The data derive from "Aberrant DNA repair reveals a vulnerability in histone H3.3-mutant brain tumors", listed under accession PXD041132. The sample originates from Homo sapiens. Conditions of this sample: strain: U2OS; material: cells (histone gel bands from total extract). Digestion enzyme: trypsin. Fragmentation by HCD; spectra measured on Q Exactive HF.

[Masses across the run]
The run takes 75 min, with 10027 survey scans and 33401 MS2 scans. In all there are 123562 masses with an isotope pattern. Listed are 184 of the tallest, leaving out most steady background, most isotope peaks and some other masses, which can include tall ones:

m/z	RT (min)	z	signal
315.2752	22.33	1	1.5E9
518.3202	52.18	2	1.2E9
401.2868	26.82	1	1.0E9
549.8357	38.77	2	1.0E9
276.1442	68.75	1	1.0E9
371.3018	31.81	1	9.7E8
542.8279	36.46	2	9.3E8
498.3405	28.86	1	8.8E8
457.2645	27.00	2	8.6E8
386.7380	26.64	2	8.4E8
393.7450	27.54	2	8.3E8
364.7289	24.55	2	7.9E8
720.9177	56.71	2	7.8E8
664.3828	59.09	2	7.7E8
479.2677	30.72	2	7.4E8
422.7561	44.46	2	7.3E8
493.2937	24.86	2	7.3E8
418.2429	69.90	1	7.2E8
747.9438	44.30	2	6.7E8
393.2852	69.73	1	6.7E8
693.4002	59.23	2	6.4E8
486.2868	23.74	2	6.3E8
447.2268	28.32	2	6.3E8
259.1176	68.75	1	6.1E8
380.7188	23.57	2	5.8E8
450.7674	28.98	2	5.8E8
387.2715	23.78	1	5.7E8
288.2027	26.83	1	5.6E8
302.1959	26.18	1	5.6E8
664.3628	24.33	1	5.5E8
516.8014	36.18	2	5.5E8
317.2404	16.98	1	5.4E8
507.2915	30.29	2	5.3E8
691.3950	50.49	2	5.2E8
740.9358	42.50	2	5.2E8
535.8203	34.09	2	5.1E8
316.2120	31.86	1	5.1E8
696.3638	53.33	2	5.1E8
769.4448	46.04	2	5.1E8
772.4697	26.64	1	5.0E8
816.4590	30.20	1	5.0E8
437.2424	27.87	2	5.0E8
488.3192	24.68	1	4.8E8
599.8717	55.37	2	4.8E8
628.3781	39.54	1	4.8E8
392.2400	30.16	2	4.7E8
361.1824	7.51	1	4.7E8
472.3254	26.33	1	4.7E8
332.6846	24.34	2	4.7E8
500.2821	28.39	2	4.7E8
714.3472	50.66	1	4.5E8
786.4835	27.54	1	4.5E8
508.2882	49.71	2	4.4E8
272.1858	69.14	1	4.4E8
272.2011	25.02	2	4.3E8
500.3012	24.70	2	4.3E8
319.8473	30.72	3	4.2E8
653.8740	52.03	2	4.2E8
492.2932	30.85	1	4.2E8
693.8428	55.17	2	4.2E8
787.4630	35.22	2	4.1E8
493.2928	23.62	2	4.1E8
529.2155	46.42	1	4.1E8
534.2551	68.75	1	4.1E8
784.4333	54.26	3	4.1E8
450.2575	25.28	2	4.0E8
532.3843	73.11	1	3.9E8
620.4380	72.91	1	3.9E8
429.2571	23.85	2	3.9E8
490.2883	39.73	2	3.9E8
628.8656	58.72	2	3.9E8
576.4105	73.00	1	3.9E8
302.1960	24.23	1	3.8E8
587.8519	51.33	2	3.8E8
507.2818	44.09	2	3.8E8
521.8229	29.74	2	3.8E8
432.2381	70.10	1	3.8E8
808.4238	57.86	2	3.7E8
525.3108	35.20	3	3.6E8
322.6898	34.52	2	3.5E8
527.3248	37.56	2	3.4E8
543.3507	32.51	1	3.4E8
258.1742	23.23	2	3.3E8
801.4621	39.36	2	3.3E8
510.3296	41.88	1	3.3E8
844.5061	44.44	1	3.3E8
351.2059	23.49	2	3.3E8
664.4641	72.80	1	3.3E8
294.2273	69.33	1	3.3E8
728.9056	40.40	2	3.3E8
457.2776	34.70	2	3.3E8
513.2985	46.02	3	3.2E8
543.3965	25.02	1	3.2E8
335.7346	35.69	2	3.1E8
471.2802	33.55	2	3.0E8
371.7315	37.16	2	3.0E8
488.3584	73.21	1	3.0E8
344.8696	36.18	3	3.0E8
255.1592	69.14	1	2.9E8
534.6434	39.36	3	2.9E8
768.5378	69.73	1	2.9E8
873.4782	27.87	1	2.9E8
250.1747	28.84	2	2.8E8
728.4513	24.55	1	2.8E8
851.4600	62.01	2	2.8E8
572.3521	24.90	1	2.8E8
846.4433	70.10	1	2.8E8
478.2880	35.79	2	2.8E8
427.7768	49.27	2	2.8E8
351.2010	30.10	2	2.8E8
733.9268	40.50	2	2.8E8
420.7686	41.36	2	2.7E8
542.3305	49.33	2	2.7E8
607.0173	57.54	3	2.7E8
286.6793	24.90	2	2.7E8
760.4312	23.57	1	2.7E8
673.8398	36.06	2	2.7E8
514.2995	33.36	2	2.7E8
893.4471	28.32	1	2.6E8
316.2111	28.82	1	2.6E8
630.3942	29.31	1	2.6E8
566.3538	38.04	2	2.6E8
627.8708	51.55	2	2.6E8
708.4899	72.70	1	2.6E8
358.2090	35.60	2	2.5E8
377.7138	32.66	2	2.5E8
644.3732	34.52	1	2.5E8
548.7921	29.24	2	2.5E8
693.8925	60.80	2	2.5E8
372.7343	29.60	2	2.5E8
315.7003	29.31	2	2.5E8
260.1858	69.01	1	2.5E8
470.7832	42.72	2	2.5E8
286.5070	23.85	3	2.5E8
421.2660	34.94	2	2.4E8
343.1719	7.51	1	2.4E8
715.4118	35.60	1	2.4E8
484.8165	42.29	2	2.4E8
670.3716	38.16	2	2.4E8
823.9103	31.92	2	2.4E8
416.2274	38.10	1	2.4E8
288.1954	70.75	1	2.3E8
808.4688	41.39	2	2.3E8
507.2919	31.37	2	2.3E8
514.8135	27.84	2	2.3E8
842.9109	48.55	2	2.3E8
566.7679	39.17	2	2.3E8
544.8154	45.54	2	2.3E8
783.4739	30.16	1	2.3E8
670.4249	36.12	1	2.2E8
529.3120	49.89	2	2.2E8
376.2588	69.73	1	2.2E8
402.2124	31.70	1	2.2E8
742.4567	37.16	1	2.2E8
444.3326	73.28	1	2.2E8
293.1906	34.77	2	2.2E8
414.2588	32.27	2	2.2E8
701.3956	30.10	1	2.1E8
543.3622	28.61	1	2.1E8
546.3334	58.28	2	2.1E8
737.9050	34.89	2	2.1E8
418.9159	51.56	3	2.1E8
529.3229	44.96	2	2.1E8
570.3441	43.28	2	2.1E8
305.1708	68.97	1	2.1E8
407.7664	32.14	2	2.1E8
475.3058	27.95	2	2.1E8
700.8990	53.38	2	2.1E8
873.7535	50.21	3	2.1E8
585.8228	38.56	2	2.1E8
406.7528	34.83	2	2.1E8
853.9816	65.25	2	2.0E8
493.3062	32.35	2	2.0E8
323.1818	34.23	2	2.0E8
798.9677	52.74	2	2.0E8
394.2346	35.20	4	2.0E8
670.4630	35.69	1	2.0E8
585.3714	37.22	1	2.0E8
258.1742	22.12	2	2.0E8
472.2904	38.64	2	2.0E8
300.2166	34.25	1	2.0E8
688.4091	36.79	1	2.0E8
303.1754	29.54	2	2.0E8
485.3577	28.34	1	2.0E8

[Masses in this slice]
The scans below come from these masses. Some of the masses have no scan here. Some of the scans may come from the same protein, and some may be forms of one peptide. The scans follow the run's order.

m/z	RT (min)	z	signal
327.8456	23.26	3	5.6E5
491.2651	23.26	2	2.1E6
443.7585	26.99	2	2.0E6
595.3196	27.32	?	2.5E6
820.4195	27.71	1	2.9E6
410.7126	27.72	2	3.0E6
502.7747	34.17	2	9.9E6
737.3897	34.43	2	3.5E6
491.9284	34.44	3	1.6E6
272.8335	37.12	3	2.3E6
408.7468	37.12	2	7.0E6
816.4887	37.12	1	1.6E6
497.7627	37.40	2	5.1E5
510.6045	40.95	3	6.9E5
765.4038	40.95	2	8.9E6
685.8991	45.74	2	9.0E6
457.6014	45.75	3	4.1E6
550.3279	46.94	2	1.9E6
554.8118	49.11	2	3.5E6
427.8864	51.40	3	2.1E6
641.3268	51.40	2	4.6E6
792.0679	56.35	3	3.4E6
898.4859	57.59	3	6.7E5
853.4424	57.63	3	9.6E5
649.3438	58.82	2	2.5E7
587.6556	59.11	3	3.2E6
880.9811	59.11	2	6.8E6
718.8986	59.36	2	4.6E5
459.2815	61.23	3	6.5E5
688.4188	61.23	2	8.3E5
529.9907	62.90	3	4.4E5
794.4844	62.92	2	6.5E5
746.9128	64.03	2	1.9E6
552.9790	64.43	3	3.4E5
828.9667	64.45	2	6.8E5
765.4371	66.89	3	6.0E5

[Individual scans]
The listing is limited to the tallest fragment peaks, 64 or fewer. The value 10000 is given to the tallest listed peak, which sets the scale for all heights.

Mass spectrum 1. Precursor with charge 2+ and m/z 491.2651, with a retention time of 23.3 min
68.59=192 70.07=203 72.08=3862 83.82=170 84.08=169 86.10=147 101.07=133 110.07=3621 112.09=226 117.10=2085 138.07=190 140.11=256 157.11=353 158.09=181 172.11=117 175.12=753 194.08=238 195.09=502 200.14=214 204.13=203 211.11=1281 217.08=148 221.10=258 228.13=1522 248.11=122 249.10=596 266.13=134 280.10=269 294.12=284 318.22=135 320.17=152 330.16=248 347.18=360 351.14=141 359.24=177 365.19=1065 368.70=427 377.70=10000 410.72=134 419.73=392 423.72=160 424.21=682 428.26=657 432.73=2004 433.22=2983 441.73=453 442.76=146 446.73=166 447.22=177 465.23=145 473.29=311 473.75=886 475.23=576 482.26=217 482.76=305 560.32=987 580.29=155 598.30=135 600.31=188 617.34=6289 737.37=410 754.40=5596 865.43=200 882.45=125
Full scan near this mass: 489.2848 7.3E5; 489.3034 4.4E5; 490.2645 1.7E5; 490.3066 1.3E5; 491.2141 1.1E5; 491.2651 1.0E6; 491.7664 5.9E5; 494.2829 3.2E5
Fragment assignments:
y1: 175.12
y2: 359.24
y3: 473.29
y4: 560.32
y5: 617.34
y6: 754.40
y6^2: 377.70
y7: 882.45
y7^2: 441.73
b2: 228.13
b3: 365.19
y1-H2O: 157.11
y1-NH3: 158.09
y5-NH3: 600.31
y6-NH3: 737.37
y6-H2O^2: 368.70
y7-NH3: 865.43
y7-H2O^2: 432.73
y7-NH3^2: 433.22
b2-NH3: 211.11
b3-H2O: 347.18
a2: 200.14
precursor-H2O^2: 482.26
int. HG: 195.09
int. QH: 266.13
Imm-V: 72.08
Imm-Q: 101.07
Imm-H: 110.07
Imm-R-NH3: 112.09
Sequences that fit:
  VQHGSNK[Propionyl]R, probability 0.90

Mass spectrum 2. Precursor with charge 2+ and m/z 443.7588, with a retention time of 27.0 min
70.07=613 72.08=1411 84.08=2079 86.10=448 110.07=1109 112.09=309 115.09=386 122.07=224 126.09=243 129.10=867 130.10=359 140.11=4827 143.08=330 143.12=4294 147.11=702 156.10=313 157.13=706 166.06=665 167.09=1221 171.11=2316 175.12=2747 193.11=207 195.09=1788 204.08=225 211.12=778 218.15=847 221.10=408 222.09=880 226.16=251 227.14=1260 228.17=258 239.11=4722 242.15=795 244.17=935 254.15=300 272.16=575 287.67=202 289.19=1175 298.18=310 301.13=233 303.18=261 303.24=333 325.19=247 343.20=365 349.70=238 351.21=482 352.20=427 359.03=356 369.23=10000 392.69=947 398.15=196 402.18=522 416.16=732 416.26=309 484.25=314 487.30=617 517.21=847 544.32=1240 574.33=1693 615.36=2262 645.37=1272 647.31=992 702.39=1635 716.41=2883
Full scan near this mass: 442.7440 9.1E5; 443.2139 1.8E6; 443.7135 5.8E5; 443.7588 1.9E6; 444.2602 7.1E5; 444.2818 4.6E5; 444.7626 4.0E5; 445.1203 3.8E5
Fragment assignments:
y1: 175.12
y2: 303.18
y3: 487.30
y4: 574.33
y4^2: 287.67
y5: 645.37
y6: 716.41
b2: 171.11
b3: 242.15
y6-H2O^2: 349.70
a2: 143.12
int. ASK[Propionyl]-H2O: 325.19
int. ASK[Propionyl]: 343.20
Imm-L/I: 86.10
Imm-R-NH3: 112.09
Sequences that fit:
  LGAASK[Propionyl]QR, probability 0.90

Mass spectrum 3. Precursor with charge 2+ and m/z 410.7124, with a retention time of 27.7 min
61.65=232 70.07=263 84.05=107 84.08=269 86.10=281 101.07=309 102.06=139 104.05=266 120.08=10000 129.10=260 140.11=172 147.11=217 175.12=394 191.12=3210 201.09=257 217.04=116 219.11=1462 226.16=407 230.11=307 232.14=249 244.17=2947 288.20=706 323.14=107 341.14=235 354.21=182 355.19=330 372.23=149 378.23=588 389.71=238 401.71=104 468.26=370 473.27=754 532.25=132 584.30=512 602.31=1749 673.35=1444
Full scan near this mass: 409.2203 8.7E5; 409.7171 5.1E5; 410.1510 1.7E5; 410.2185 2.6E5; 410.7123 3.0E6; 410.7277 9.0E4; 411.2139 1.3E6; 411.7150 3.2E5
Fragment assignments:
y1: 147.11
y2: 244.17
y3: 372.23
y4: 473.27
y5: 602.31
y6: 673.35
b2: 219.11
y1-H2O: 129.10
y2-H2O: 226.16
y3-H2O: 354.21
y3-NH3: 355.19
y5-H2O: 584.30
a2: 191.12
precursor-H2O^2: 401.71
int. AE: 201.09
int. TQ: 230.11
Imm-P: 70.07
Imm-E-H2O: 84.05
Imm-K-NH3: 84.08
Imm-Q: 101.07
Imm-E: 102.06
Imm-F: 120.08
Sequences that fit:
  FAETQPK, probability 0.99

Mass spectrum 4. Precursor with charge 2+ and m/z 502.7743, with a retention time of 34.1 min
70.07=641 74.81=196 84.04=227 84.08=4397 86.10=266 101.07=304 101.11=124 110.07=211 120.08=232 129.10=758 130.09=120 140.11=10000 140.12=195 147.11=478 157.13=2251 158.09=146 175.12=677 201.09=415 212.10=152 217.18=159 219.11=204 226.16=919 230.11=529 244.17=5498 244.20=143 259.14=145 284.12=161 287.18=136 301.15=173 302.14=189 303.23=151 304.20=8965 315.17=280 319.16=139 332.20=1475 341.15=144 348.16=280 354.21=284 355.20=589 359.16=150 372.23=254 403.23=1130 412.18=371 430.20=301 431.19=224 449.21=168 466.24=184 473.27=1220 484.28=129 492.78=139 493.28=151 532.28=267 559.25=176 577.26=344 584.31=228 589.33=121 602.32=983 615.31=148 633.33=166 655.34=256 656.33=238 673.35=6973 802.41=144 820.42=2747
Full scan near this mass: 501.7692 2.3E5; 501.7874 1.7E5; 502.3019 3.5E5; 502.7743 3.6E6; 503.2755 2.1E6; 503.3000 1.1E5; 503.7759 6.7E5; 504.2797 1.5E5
Against scan 3, the neutral mass is about 184.12 Da heavier. Shared peaks include scan 3's y1, y2, y3, y4, y5 and y6. Moved by the same mass: that scan's b2 to 403.23 (b3 here).
Fragment assignments:
y1: 147.11
y2: 244.17
y3: 372.23
y4: 473.27
y5: 602.32
y6: 673.35
y7: 820.42
b2: 332.20
b3: 403.23
b4: 532.28
b5: 633.33
y1-H2O: 129.10
y1-NH3: 130.09
y2-H2O: 226.16
y3-H2O: 354.21
y3-NH3: 355.20
y5-H2O: 584.31
y6-H2O: 655.34
y6-NH3: 656.33
y7-H2O: 802.41
b2-NH3: 315.17
b5-H2O: 615.31
a1: 157.13
a2: 304.20
int. AE: 201.09
int. TQ-H2O: 212.10
int. FA: 219.11
int. TQ: 230.11
int. AET-H2O: 284.12
int. AET: 302.14
int. ETQ-H2O: 341.15
int. FAE: 348.16
int. ETQ: 359.16
int. AETQ: 430.20
int. FAET: 449.21
Imm-P: 70.07
Imm-E-H2O: 84.04
Imm-K-NH3: 84.08
Imm-Q: 101.07
Imm-K: 101.11
Imm-F: 120.08
Sequences that fit:
  K[Propionyl]FAETQPK, probability 0.90

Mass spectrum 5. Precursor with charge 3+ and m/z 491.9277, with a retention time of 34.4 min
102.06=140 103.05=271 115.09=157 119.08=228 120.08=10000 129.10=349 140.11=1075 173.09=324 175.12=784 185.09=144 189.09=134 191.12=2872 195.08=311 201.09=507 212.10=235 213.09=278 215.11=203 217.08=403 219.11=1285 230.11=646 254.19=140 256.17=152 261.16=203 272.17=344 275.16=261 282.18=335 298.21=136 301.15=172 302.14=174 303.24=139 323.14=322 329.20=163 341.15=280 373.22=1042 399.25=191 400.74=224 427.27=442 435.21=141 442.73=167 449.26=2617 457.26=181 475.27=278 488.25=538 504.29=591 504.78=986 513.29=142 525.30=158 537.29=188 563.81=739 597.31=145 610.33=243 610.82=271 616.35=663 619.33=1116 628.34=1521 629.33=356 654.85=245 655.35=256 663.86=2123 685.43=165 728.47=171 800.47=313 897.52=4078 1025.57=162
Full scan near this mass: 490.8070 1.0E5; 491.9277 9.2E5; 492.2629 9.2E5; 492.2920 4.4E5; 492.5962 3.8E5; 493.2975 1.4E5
Against scan 3, this peptide measures about 653.35 Da heavier. Recurring here: that scan's b2. Shifted by that mass: scan 3's y1 to 800.47 (y6 here), y2 to 897.52 (y7 here), y3 to 1025.57 (y8 here).
Fragment assignments:
y1: 175.12
y2: 272.17
y3: 373.22
y4: 488.25
y5: 616.35
y6: 800.47
y6^2: 400.74
y7: 897.52
y7^2: 449.26
y8: 1025.57
y8^2: 513.29
y9^2: 563.81
y10^2: 628.34
y11^2: 663.86
b2: 219.11
y8-H2O^2: 504.29
y8-NH3^2: 504.78
y10-H2O^2: 619.33
y11-H2O^2: 654.85
a2: 191.12
int. AE-CO: 173.09
int. DT-CO: 189.09
int. AE: 201.09
int. TQ-H2O: 212.10
int. DT: 217.08
int. TQ: 230.11
int. PK[Propionyl]-CO: 254.19
int. PK[Propionyl]: 282.18
int. AET: 302.14
int. PK[Propionyl]KD: 525.30
Imm-E: 102.06
Imm-F: 120.08
y11-H2O^2 M+1: 655.35
Sequences that fit:
  FAETQPK[Propionyl]KDTPR, probability 0.85

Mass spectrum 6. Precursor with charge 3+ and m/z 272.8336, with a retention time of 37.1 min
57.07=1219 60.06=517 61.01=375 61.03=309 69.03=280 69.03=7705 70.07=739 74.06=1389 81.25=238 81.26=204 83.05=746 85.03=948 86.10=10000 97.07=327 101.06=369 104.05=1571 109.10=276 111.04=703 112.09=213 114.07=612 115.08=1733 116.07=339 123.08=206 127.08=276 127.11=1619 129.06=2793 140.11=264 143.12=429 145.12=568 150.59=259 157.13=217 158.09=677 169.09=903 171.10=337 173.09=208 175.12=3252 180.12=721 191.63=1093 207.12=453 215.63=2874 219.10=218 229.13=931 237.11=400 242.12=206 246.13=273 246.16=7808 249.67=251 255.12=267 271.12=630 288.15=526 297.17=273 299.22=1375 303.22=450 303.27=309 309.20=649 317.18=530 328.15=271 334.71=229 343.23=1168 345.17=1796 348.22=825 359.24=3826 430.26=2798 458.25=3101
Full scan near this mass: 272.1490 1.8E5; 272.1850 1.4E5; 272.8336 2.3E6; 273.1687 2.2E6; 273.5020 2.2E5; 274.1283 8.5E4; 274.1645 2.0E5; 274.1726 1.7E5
Fragment assignments:
y1: 175.12
y2: 246.16
y3: 359.24
y3^2: 180.12
y6^2: 343.23
b2: 288.15
b3: 345.17
b3^2: 173.09
b4: 458.25
y1-NH3: 158.09
y2-NH3: 229.13
y6-NH3^2: 334.71
b2-NH3: 271.12
b3-NH3: 328.15
a3: 317.18
a4: 430.26
Imm-L/I: 86.10
Imm-M: 104.05
Imm-R-NH3: 112.09
Sequences that fit:
  MRGLLAR, probability 0.98

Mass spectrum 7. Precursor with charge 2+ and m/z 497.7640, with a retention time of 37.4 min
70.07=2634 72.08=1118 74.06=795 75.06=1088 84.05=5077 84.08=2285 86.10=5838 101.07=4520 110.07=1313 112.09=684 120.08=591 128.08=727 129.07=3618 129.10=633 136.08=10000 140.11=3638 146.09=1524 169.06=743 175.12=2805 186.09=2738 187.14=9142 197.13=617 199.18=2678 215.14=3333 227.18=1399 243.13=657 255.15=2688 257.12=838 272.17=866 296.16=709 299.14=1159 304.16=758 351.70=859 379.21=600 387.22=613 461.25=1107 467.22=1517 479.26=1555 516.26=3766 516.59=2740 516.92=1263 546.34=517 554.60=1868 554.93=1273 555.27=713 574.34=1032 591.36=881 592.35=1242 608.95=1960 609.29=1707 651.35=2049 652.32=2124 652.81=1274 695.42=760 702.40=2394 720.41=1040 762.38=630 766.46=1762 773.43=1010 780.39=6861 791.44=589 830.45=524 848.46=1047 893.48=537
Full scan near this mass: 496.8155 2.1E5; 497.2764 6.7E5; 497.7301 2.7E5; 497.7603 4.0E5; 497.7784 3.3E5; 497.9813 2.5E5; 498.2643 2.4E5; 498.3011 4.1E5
Fragment assignments:
y1: 175.12
y2: 304.16
y3: 467.22
y4: 651.35
y5: 780.39
y6: 893.48
b2: 215.14
y5-H2O: 762.38
b2-H2O: 197.13
a1: 74.06
a2: 187.14
Imm-E-H2O: 84.05
Imm-L/I: 86.10
Imm-R-NH3: 112.09
Imm-Y: 136.08
Sequences that fit:
  TLEK[Propionyl]YER, probability 0.90

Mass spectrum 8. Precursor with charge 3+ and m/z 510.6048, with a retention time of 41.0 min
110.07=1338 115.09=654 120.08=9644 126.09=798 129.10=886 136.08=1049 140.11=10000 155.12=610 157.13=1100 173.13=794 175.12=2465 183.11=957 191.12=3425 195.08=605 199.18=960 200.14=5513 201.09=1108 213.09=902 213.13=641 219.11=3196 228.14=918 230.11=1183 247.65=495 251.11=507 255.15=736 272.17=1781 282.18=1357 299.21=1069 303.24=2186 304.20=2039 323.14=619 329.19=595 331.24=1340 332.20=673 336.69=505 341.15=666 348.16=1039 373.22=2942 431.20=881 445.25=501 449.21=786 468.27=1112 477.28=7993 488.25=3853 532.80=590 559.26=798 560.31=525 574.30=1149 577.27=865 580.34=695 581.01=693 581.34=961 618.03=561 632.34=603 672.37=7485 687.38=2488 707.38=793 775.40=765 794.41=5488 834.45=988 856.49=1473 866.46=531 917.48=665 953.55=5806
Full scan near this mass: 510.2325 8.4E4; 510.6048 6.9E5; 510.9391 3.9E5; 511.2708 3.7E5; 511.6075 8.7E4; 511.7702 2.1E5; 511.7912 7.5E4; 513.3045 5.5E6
Against scan 5, this peptide measures about 56.03 Da heavier. Recurring here: that scan's b2, y1, y2, y3 and y4. Moved by the same mass, divided by the ion's charge: scan 5's y5 to 672.37, y6 to 856.49, y7 to 953.55, y7^2 to 477.28.
Fragment assignments:
y1: 175.12
y2: 272.17
y3: 373.22
y4: 488.25
y5: 672.37
y5^2: 336.69
y6: 856.49
y7: 953.55
y7^2: 477.28
b2: 219.11
b3: 348.16
b4: 449.21
b5: 577.27
y2-NH3: 255.15
y7-H2O^2: 468.27
b4-H2O: 431.20
b5-H2O: 559.26
a2: 191.12
int. AE: 201.09
int. TQ: 230.11
int. PK[Propionyl]: 282.18
int. PK[Propionyl]K[Propionyl]D: 581.34
Imm-F: 120.08
Sequences that fit:
  FAETQPK[Propionyl]K[Propionyl]DTPR, probability 0.90

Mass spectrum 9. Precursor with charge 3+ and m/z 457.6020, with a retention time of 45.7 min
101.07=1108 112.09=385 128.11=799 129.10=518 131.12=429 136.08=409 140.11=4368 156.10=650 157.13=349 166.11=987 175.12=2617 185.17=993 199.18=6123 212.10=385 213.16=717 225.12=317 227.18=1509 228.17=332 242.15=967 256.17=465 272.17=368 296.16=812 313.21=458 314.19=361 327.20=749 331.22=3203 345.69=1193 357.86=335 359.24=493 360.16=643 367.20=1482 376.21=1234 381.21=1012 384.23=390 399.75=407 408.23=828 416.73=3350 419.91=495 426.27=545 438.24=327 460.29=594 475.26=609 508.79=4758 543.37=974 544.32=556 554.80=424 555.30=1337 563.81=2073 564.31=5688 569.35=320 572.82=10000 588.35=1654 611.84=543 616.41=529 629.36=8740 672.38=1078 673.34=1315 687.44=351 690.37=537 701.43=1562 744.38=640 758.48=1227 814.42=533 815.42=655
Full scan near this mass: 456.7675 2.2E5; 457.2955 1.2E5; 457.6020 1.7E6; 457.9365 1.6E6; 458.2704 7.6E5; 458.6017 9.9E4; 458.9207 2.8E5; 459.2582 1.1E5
Fragment assignments:
y1: 175.12
y2: 331.22
y2^2: 166.11
y5: 690.37
y5^2: 345.69
y6^2: 381.21
y7^2: 416.73
y8^2: 508.79
y9^2: 572.82
y10^2: 629.36
y10^3: 419.91
b2: 227.18
y2-H2O: 313.21
y2-NH3: 314.19
y5-NH3: 673.34
y6-NH3: 744.38
y7-NH3: 815.42
y9-H2O^2: 563.81
y9-NH3^2: 564.31
a2: 199.18
int. LQ: 242.15
int. K[Propionyl]A: 256.17
int. K[Propionyl]AA: 327.20
int. PFD: 360.16
int. QK[Propionyl]A: 384.23
int. LQK[Propionyl]: 426.27
Imm-Q: 101.07
Imm-R-NH3: 112.09
Sequences that fit:
  ILQK[Propionyl]AAPFDRR, probability 0.90

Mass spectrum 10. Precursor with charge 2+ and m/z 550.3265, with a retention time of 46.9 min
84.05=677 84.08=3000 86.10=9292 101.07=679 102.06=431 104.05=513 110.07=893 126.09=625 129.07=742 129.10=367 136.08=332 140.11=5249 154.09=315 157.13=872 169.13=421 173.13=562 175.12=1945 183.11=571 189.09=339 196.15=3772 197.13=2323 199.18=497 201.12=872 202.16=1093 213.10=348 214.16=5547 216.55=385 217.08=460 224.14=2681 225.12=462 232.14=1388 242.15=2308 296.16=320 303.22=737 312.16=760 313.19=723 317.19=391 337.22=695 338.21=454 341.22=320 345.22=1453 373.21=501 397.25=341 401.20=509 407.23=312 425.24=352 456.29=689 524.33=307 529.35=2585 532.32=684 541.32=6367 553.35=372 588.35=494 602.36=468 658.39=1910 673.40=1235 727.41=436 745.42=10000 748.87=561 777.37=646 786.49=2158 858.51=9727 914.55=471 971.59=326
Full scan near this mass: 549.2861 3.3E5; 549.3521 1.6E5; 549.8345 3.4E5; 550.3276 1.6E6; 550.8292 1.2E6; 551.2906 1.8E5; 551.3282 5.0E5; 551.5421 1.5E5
Fragment assignments:
y1: 175.12
y2: 232.14
y3: 345.22
y4: 529.35
y5: 658.39
y6: 745.42
y6^2: 373.21
y7: 858.51
y8: 971.59
b2: 242.15
y6-H2O: 727.41
b2-H2O: 224.14
b2-NH3: 225.12
b3-H2O: 337.22
b3-NH3: 338.21
b4-NH3: 425.24
a1: 101.07
a2: 214.16
precursor-H2O^2: 541.32
int. IS-CO: 173.13
int. IS-H2O: 183.11
int. SE-CO: 189.09
int. IS: 201.12
int. SE: 217.08
int. SEK[Propionyl]: 401.20
Imm-E-H2O: 84.05
Imm-L/I: 86.10
Imm-E: 102.06
Sequences that fit:
  QIISEK[Propionyl]LGR, probability 0.90

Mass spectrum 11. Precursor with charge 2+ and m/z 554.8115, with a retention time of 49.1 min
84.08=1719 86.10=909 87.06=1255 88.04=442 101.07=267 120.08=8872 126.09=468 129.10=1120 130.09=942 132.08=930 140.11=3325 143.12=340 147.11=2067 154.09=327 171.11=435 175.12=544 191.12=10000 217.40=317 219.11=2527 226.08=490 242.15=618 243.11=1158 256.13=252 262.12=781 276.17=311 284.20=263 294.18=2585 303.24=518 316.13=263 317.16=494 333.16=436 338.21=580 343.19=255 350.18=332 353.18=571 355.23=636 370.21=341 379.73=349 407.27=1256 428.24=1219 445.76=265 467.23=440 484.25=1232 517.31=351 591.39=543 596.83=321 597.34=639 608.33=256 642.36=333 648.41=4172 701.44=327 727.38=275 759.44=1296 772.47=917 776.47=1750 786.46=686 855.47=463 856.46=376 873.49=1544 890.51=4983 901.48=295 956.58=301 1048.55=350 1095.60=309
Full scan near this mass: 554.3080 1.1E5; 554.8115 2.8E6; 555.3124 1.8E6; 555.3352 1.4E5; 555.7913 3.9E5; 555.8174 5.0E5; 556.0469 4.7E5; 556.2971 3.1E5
Fragment assignments:
y1: 147.11
y2: 294.18
y3: 407.27
y4: 591.39
y5: 648.41
y6: 776.47
y7: 890.51
y7^2: 445.76
b2: 219.11
b3: 333.16
y1-H2O: 129.10
y1-NH3: 130.09
y2-H2O: 276.17
y6-NH3: 759.44
y7-NH3: 873.49
b3-NH3: 316.13
a2: 191.12
int. GK[Propionyl]: 242.15
int. NQ: 243.11
int. FN: 262.12
int. GK[Propionyl]I: 355.23
int. QGK[Propionyl]: 370.21
int. NQGK[Propionyl]: 484.25
Imm-K-NH3: 84.08
Imm-L/I: 86.10
Imm-N: 87.06
Imm-Q: 101.07
Imm-F: 120.08
Sequences that fit:
  AFNQGK[Propionyl]IFK, probability 0.90

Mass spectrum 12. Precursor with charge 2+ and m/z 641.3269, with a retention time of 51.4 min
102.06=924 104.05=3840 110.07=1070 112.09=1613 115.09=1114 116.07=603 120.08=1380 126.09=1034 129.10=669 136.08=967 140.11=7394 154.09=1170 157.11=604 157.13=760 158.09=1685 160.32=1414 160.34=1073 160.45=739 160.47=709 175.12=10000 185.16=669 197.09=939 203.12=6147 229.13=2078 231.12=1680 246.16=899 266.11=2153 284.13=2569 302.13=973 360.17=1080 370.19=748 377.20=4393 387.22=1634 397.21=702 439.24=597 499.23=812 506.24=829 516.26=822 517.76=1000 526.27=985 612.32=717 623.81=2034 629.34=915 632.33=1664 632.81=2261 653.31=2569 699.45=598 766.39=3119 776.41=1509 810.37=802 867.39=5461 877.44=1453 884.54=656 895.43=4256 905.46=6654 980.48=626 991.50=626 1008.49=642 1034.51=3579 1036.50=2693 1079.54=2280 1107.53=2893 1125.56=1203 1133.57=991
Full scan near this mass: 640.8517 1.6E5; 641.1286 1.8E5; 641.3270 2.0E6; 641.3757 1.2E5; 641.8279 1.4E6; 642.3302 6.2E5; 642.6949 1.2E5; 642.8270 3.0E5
Fragment assignments:
y1: 175.12
y2: 246.16
y3: 377.20
y4: 506.24
y5: 653.31
y6: 766.39
y7: 895.43
y8^2: 526.27
b2: 231.12
b3: 387.22
b4: 516.26
b5: 629.34
b6: 776.41
b7: 905.46
b8: 1036.50
b9: 1107.53
y1-H2O: 157.11
y1-NH3: 158.09
y2-NH3: 229.13
y3-NH3: 360.17
y8-NH3: 1034.51
y8-NH3^2: 517.76
y9-NH3: 1133.57
b3-NH3: 370.19
b4-NH3: 499.23
b5-NH3: 612.32
a2: 203.12
a8: 1008.49
a9: 1079.54
precursor-H2O^2: 632.33
precursor-NH3^2: 632.81
Imm-E: 102.06
Imm-M: 104.05
Imm-R-NH3: 112.09
Imm-F: 120.08
Sequences that fit:
  MVRELFEMAR, probability 0.99

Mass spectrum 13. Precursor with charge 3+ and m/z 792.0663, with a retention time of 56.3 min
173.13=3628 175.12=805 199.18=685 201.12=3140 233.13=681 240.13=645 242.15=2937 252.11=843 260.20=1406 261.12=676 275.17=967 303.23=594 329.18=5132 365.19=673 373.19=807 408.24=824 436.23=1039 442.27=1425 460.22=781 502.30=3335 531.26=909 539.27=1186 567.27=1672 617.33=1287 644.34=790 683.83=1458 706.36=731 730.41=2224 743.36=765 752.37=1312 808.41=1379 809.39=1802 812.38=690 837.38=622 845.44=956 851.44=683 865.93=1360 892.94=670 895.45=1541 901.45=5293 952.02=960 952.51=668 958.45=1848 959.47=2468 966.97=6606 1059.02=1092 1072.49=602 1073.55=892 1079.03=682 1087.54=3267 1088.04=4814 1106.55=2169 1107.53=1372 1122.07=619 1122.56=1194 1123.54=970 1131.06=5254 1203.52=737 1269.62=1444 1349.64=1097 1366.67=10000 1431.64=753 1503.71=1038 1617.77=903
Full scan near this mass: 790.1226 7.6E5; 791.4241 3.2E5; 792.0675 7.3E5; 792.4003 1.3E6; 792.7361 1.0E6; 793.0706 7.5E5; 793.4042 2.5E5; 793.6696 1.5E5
Fragment assignments:
y2: 260.20
y4: 502.30
y5: 617.33
y6: 730.41
y7: 845.44
y8: 959.47
y9: 1106.55
y10: 1269.62
y11: 1366.67
y11^2: 683.83
y12: 1503.71
y12^2: 752.37
y13: 1617.77
y13^2: 809.39
y14^2: 865.93
y15^2: 901.45
y16^2: 966.97
y17^2: 1059.02
y17^3: 706.36
y18^2: 1087.54
y19^2: 1131.06
b2: 201.12
b4: 442.27
b6: 644.34
b8^2: 436.23
y11-NH3: 1349.64
y12-H2O^2: 743.36
y15-NH3^2: 892.94
y16-NH3^2: 958.45
y18-NH3^2: 1079.03
y19-H2O^2: 1122.07
y19-NH3^2: 1122.56
b3-H2O: 240.13
a2: 173.13
int. PY-CO: 233.13
int. GK[Propionyl]: 242.15
int. NH: 252.11
int. PY: 261.12
int. SGK[Propionyl]: 329.18
int. LNH: 365.19
int. GK[Propionyl]M: 373.19
int. SGK[Propionyl]M: 460.22
y18^2 M+1: 1088.04
Sequences that fit:
  ISGK[Propionyl]MALNHPYFNDLDNQIK, probability 0.90

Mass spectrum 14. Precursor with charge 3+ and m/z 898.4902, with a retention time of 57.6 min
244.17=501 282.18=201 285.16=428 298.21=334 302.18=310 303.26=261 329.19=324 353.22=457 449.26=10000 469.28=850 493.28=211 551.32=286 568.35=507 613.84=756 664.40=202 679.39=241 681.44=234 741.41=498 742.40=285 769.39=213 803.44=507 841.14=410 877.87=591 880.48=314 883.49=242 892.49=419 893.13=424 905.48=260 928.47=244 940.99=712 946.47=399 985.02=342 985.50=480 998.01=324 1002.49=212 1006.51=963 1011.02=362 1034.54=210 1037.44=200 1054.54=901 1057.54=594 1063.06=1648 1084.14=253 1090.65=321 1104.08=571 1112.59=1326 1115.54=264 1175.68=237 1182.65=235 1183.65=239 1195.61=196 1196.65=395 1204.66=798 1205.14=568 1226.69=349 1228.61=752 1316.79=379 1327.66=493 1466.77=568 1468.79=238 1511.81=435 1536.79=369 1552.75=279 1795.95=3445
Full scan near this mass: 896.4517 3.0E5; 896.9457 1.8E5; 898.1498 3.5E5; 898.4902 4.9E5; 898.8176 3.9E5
Fragment assignments:
y3: 329.19
y8^2: 449.26
y11: 1226.69
y11^2: 613.84
y16^2: 905.48
y17^2: 940.99
y18^2: 1006.51
y19^2: 1063.06
y20^2: 1112.59
y21^2: 1204.66
y21^3: 803.44
b3: 285.16
b4: 469.28
b5: 568.35
b6: 681.44
b8: 883.49
b13: 1466.77
b16: 1795.95
b21^2: 1182.65
y8-NH3: 880.48
y18-NH3^2: 998.01
y19-NH3^2: 1054.54
y20-NH3^2: 1104.08
b5-NH3: 551.32
b6-NH3: 664.40
precursor-NH3^3: 892.49
int. PAL: 282.18
int. IK[Propionyl]: 298.21
Sequences that fit:
  GNIK[Propionyl]VLMATNRPDTLDPALMRPGR as its M+1 isotope, probability 0.40

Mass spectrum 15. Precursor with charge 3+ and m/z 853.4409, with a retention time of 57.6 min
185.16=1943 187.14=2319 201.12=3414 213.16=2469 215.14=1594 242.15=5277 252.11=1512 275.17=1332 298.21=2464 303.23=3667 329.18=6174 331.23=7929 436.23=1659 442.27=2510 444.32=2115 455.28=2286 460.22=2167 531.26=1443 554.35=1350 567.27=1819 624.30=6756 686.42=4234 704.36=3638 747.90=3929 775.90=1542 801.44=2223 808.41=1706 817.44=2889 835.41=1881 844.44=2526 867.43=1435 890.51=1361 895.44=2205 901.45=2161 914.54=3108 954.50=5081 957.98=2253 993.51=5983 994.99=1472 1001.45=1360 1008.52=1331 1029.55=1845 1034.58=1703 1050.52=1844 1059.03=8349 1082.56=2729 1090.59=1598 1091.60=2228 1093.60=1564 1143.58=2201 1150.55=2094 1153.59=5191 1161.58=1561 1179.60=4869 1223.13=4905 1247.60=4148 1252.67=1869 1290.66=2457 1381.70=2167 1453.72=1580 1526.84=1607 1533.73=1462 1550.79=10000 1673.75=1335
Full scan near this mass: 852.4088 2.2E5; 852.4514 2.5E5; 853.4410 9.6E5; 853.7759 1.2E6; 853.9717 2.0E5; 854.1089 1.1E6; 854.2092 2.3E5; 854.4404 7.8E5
Compared with scan 13, the neutral mass is about 184.12 Da heavier. Shared peaks include scan 13's b2 and b4. Shifted by that mass: that scan's y2 to 444.32 (y3 here), y4 to 686.42 (y5 here), y5 to 801.44 (y6 here), y6 to 914.54 (y7 here), y7 to 1029.55 (y8 here).
Fragment assignments:
y2: 331.23
y3: 444.32
y5: 686.42
y6: 801.44
y7: 914.54
y8: 1029.55
y9: 1143.58
y10: 1290.66
y11: 1453.72
y12: 1550.79
y12^2: 775.90
y13^2: 844.44
y14^2: 901.45
y15^2: 957.98
y16^2: 993.51
y17^2: 1059.03
y19^2: 1179.60
y20^2: 1223.13
b2: 201.12
b4: 442.27
b9: 1008.52
y13-H2O^2: 835.41
y17-NH3^2: 1050.52
int. GK[Propionyl]: 242.15
int. NH: 252.11
int. IK[Propionyl]: 298.21
int. SGK[Propionyl]: 329.18
int. ALNH: 436.23
int. SGK[Propionyl]M: 460.22
Sequences that fit:
  ISGK[Propionyl]MALNHPYFNDLDNQIK[Propionyl]K, probability 0.90

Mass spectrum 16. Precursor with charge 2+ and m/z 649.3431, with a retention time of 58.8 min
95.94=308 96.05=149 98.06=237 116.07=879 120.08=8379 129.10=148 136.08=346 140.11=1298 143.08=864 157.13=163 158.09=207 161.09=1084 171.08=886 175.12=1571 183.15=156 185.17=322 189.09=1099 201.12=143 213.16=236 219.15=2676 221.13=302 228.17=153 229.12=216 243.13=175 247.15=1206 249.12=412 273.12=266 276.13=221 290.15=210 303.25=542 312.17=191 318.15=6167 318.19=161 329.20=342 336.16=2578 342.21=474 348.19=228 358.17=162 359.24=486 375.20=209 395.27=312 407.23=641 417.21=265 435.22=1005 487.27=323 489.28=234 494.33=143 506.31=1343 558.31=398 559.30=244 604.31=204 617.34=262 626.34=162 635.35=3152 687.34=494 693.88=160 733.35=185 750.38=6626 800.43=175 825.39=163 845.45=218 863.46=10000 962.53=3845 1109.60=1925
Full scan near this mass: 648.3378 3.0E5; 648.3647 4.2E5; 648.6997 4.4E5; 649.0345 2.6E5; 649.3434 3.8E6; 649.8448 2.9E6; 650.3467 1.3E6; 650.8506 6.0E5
Fragment assignments:
y1: 175.12
y2: 359.24
y3: 506.31
y4: 635.35
y5: 750.38
y6: 863.46
y7: 962.53
y8: 1109.60
b2: 189.09
b3: 336.16
b4: 435.22
y1-NH3: 158.09
y2-NH3: 342.21
y3-NH3: 489.28
y4-H2O: 617.34
y5-NH3: 733.35
y6-H2O: 845.45
b2-H2O: 171.08
b3-H2O: 318.15
b4-H2O: 417.21
a2: 161.09
a4: 407.23
int. VL-CO: 185.17
int. LD-CO: 201.12
int. VL: 213.16
int. FV-CO: 219.15
int. TF-CO: 221.13
int. LD: 229.12
int. FV: 247.15
int. TF: 249.12
int. TFV: 348.19
Imm-F: 120.08
Sequences that fit:
  STFVLDEFK[Propionyl]R, probability 0.90

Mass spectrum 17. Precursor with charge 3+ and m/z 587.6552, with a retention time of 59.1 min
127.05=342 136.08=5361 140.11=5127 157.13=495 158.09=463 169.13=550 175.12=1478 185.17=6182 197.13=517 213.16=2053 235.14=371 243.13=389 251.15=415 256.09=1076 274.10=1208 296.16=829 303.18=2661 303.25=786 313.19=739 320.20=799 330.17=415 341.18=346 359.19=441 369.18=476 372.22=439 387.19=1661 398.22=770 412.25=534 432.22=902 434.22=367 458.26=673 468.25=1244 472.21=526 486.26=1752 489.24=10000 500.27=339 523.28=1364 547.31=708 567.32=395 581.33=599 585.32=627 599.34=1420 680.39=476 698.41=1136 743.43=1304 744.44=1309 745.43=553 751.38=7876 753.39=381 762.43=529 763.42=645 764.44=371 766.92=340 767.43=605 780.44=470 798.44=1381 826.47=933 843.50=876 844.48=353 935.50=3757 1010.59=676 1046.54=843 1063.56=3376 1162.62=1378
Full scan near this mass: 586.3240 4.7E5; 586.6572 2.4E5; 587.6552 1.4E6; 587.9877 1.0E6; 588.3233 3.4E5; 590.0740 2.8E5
Fragment assignments:
y1: 175.12
y3: 303.18
y4: 432.22
y5: 489.24
y7: 751.38
y8: 935.50
y9: 1063.56
y10: 1162.62
b2: 213.16
b5: 486.26
b6: 599.34
b7: 698.41
b8: 826.47
b9: 1010.59
y1-NH3: 158.09
y5-NH3: 472.21
y9-NH3: 1046.54
y9-H2O^2: 523.28
b6-H2O: 581.33
a2: 185.17
a5: 458.26
int. EL: 243.13
int. GSE-H2O: 256.09
int. GSE: 274.10
int. QK[Propionyl]: 313.19
int. SEL: 330.17
int. IGSE: 387.19
int. VQK[Propionyl]: 412.25
Imm-Y: 136.08
Sequences that fit:
  VIGSELVQK[Propionyl]YVGEGAR, probability 0.90

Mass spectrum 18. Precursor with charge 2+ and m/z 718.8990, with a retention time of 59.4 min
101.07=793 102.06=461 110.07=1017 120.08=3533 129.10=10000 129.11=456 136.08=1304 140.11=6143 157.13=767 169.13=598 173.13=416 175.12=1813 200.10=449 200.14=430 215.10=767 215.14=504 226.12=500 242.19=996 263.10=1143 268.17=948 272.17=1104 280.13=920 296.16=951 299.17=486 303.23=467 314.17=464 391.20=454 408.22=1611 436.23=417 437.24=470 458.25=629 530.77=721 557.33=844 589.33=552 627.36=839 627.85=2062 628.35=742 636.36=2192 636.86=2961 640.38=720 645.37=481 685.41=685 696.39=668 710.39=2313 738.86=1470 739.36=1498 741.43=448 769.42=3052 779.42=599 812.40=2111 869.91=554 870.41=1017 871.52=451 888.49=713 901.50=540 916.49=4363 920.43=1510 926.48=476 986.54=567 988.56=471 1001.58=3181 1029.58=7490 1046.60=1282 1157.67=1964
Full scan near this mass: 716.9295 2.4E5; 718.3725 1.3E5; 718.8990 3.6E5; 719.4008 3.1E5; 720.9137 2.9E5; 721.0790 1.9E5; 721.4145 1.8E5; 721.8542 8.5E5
Fragment assignments:
y2: 280.13
y3: 408.22
b6: 640.38
b7: 769.42
b8: 916.49
b9: 1029.58
b10: 1157.67
b11^2: 636.36
y2-NH3: 263.10
y3-NH3: 391.20
b11-H2O^2: 627.36
b11-NH3^2: 627.85
a7: 741.43
a8: 888.49
a9: 1001.58
precursor-NH3^2: 710.39
Imm-E: 102.06
Imm-F: 120.08
Imm-R: 129.11
b11^2 M+1: 636.86
Sequences that fit:
  ARIVAEEFLKNF, probability 0.99

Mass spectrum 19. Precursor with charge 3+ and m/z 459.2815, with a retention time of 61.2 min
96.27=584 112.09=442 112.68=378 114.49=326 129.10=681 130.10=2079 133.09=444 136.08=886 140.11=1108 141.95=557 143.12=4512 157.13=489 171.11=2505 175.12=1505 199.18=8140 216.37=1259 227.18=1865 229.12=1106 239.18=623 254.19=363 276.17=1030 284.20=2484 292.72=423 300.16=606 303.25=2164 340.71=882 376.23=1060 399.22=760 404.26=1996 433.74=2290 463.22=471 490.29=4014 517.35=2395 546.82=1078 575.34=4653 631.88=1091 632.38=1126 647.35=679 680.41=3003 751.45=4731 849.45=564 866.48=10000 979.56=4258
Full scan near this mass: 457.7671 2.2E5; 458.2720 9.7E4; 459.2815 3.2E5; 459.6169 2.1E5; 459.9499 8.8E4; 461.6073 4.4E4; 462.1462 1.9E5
Fragment assignments:
y1: 175.12
y2: 276.17
y3: 404.26
y4: 517.35
y5: 680.41
y5^2: 340.71
y6: 751.45
y6^2: 376.23
y7: 866.48
y7^2: 433.74
y8: 979.56
y8^2: 490.29
y9^2: 546.82
y10^2: 575.34
y11^2: 631.88
b2: 227.18
b3: 284.20
y7-NH3: 849.45
a2: 199.18
int. LG-CO: 143.12
int. LG: 171.11
int. LD: 229.12
int. LDA: 300.16
int. GLLD: 399.22
int. LDAY: 463.22
Imm-R-NH3: 112.09
Imm-Y: 136.08
y11^2 M+1: 632.38
Sequences that fit:
  ILGLLDAYLKTR, probability 0.99

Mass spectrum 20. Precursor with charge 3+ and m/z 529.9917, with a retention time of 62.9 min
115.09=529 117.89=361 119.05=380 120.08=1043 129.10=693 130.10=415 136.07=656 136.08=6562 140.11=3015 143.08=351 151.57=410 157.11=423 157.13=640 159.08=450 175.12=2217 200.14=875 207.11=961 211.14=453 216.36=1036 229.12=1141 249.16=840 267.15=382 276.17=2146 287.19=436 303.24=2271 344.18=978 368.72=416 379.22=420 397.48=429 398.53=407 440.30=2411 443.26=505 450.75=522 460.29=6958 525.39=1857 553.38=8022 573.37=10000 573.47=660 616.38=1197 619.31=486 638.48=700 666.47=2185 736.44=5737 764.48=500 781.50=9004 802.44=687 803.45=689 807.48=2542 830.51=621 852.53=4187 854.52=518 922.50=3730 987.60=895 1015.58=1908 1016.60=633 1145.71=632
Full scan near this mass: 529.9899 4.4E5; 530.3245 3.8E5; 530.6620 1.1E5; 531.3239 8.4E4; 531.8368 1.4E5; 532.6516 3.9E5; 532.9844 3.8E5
Fragment assignments:
y1: 175.12
y2: 276.17
y3: 460.29
y4: 573.37
y4^2: 287.19
y5: 736.44
y5^2: 368.72
y6: 807.48
y7: 922.50
b4: 440.30
b5: 553.38
b6: 666.47
b7: 781.50
b8: 852.53
b9: 1015.58
y1-H2O: 157.11
y3-NH3: 443.26
b7-NH3: 764.48
a5: 525.39
a6: 638.48
a9: 987.60
int. LD: 229.12
Imm-Y: 136.08
Sequences that fit:
  RILGLLDAYLK[Propionyl]TR, probability 0.90

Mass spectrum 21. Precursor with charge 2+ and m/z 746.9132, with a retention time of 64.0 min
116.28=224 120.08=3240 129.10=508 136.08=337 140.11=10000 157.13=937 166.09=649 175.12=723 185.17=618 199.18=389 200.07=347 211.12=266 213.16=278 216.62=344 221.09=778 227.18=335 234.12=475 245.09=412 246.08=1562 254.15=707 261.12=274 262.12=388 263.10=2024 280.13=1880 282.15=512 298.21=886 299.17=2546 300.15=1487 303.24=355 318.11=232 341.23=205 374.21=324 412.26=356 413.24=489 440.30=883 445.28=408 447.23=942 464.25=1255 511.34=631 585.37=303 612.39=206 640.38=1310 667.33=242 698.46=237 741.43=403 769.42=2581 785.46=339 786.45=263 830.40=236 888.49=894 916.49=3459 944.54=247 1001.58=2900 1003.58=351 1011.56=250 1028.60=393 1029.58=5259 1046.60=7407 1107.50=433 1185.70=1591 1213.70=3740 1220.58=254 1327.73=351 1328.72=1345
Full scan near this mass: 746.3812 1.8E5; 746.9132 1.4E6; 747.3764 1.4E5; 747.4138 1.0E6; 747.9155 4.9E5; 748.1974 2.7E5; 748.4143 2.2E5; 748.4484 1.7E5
Against scan 18, this peptide measures about 56.03 Da heavier. Shared peaks include that scan's b6, b7, b8, b9 and y2. Moved by the same mass: that scan's b10 to 1213.70, y3 to 464.25.
Fragment assignments:
y1: 166.09
y2: 280.13
y3: 464.25
b3: 341.23
b4: 440.30
b5: 511.34
b6: 640.38
b7: 769.42
b8: 916.49
b9: 1029.58
b10: 1213.70
b11: 1327.73
y2-H2O: 262.12
y2-NH3: 263.10
y3-NH3: 447.23
b2-NH3: 211.12
b9-H2O: 1011.56
a6: 612.39
a7: 741.43
a8: 888.49
a9: 1001.58
a10: 1185.70
int. VAE-H2O: 282.15
int. VAE: 300.15
int. LK[Propionyl]N: 412.26
int. IVAE: 413.24
int. FLK[Propionyl]: 445.28
Imm-F: 120.08
Sequences that fit:
  ARIVAEEFLK[Propionyl]NF, probability 0.90

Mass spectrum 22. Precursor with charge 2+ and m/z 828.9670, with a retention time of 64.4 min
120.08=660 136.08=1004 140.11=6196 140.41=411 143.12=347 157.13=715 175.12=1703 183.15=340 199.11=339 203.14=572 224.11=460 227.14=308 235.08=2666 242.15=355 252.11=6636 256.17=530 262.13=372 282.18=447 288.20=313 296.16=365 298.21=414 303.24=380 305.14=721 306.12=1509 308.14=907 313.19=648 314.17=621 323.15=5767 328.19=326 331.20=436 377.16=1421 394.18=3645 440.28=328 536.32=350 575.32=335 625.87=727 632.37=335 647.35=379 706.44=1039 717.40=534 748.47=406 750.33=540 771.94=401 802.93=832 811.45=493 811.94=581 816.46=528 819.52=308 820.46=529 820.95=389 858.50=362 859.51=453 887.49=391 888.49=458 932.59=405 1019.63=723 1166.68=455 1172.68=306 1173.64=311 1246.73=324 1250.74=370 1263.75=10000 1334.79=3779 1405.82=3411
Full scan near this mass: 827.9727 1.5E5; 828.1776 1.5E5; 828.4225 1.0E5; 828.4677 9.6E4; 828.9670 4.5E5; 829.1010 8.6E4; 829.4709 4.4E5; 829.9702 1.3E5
Fragment assignments:
y1: 175.12
y2: 288.20
y4: 536.32
y6: 748.47
y7: 932.59
y8: 1019.63
y9: 1166.68
y10: 1263.75
y10^2: 632.37
y11: 1334.79
y12: 1405.82
y13^2: 771.94
b2: 252.11
b3: 323.15
b4: 394.18
y10-NH3: 1246.73
b2-NH3: 235.08
b3-H2O: 305.14
b3-NH3: 306.12
b4-NH3: 377.16
a2: 224.11
precursor-NH3^2: 820.46
Imm-F: 120.08
Sequences that fit:
  NHAAPFSK[Propionyl]VLTFLR, probability 0.90

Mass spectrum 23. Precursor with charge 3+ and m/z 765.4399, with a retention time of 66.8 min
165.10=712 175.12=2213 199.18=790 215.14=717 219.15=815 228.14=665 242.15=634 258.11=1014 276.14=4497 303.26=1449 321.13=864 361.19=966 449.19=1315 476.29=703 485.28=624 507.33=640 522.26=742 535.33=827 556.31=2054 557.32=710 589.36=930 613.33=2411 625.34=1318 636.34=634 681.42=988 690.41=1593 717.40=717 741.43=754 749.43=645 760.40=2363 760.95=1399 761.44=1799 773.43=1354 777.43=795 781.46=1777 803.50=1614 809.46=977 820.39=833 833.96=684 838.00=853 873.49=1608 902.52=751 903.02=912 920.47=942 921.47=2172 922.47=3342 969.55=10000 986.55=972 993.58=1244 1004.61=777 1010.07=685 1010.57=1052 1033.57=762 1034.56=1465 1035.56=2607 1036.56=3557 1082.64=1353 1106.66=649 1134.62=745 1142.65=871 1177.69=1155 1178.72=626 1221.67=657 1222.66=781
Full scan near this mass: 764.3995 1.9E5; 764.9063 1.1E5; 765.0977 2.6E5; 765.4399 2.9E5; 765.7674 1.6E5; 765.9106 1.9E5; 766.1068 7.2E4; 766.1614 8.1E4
Fragment assignments:
y6: 556.31
y7: 613.33
y8: 760.40
y9: 873.49
y10: 986.55
y12: 1142.65
y15^2: 760.95
b3: 361.19
b7: 773.43
y10-NH3: 969.55
y10-NH3^2: 485.28
b10-NH3: 1134.62
a2: 219.15
int. PPK[Propionyl]GV: 535.33
Sequences that fit:
  FVNLGIEPPK[Propionyl]GVLLFGPPGTGK as its M+1 isotope, probability 0.40

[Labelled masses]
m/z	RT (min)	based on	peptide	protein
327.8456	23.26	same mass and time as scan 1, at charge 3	VQHGSNK[Propionyl]R	MRPL23
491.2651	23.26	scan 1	VQHGSNK[Propionyl]R	MRPL23
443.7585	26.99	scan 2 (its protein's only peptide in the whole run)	LGAASK[Propionyl]QR	PIF1 (rests on one peptide)
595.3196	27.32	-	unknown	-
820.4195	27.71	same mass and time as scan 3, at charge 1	FAETQPK	EEF1G
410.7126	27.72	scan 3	FAETQPK	EEF1G
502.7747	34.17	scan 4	K[Propionyl]FAETQPK	EEF1G
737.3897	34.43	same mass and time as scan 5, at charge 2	FAETQPK[Propionyl]KDTPR	EEF1G
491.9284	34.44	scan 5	FAETQPK[Propionyl]KDTPR	EEF1G
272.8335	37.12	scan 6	MRGLLAR	COX6C
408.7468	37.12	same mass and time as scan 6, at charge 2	MRGLLAR	COX6C
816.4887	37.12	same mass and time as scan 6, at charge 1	MRGLLAR	COX6C
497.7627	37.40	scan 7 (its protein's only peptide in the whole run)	TLEK[Propionyl]YER	GSPT2 (or a close relative) (rests on one peptide)
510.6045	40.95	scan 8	FAETQPK[Propionyl]K[Propionyl]DTPR	EEF1G
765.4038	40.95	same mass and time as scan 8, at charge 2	FAETQPK[Propionyl]K[Propionyl]DTPR	EEF1G
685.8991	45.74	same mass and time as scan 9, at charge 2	ILQK[Propionyl]AAPFDRR	DDB2
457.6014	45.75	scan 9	ILQK[Propionyl]AAPFDRR	DDB2
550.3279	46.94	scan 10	QIISEK[Propionyl]LGR	ARFIP1
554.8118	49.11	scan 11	AFNQGK[Propionyl]IFK	EEF1G
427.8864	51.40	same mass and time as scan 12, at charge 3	MVRELFEMAR	PSMC2
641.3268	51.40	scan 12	MVRELFEMAR	PSMC2
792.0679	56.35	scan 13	ISGK[Propionyl]MALNHPYFNDLDNQIK	CDK1
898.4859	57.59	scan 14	GNIK[Propionyl]VLMATNRPDTLDPALMRPGR as its M+1 isotope (only a guess)	PSMC2, if the peptide is right
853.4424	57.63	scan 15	ISGK[Propionyl]MALNHPYFNDLDNQIK[Propionyl]K	CDK1
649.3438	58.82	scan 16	STFVLDEFK[Propionyl]R	EEF1G
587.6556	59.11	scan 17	VIGSELVQK[Propionyl]YVGEGAR	PSMC2
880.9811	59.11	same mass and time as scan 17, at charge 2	VIGSELVQK[Propionyl]YVGEGAR	PSMC2
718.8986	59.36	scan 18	ARIVAEEFLKNF	ARPC4
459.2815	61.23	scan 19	ILGLLDAYLKTR	EEF1G
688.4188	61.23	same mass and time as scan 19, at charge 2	ILGLLDAYLKTR	EEF1G
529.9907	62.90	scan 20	RILGLLDAYLK[Propionyl]TR	EEF1G
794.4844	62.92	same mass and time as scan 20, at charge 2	RILGLLDAYLK[Propionyl]TR	EEF1G
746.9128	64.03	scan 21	ARIVAEEFLK[Propionyl]NF	ARPC4
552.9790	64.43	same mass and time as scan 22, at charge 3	NHAAPFSK[Propionyl]VLTFLR	HSPH1
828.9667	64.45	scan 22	NHAAPFSK[Propionyl]VLTFLR	HSPH1
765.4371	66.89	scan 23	FVNLGIEPPK[Propionyl]GVLLFGPPGTGK as its M+1 isotope (only a guess)	PSMC2, if the peptide is right

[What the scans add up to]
- Scans 3, 4, 5, 8, 11, 16, 19 and 20: 7 peptides of Elongation factor 1-gamma (EEF1G, P26641). These scans cover residues 137-149, 220-232, 286-295 and 429-437 of its 437 residues.
- Scans 12 and 17: 2 peptides of 26S proteasome regulatory subunit 7 (PSMC2, P35998). These scans cover residues 240-265 of its 433 residues. Scans 14 and 23 may belong here too.
- Scans 13 and 15: 2 peptides of Cyclin-dependent kinase 1 (CDK1, P06493). These scans cover residues 276-296 of its 297 residues.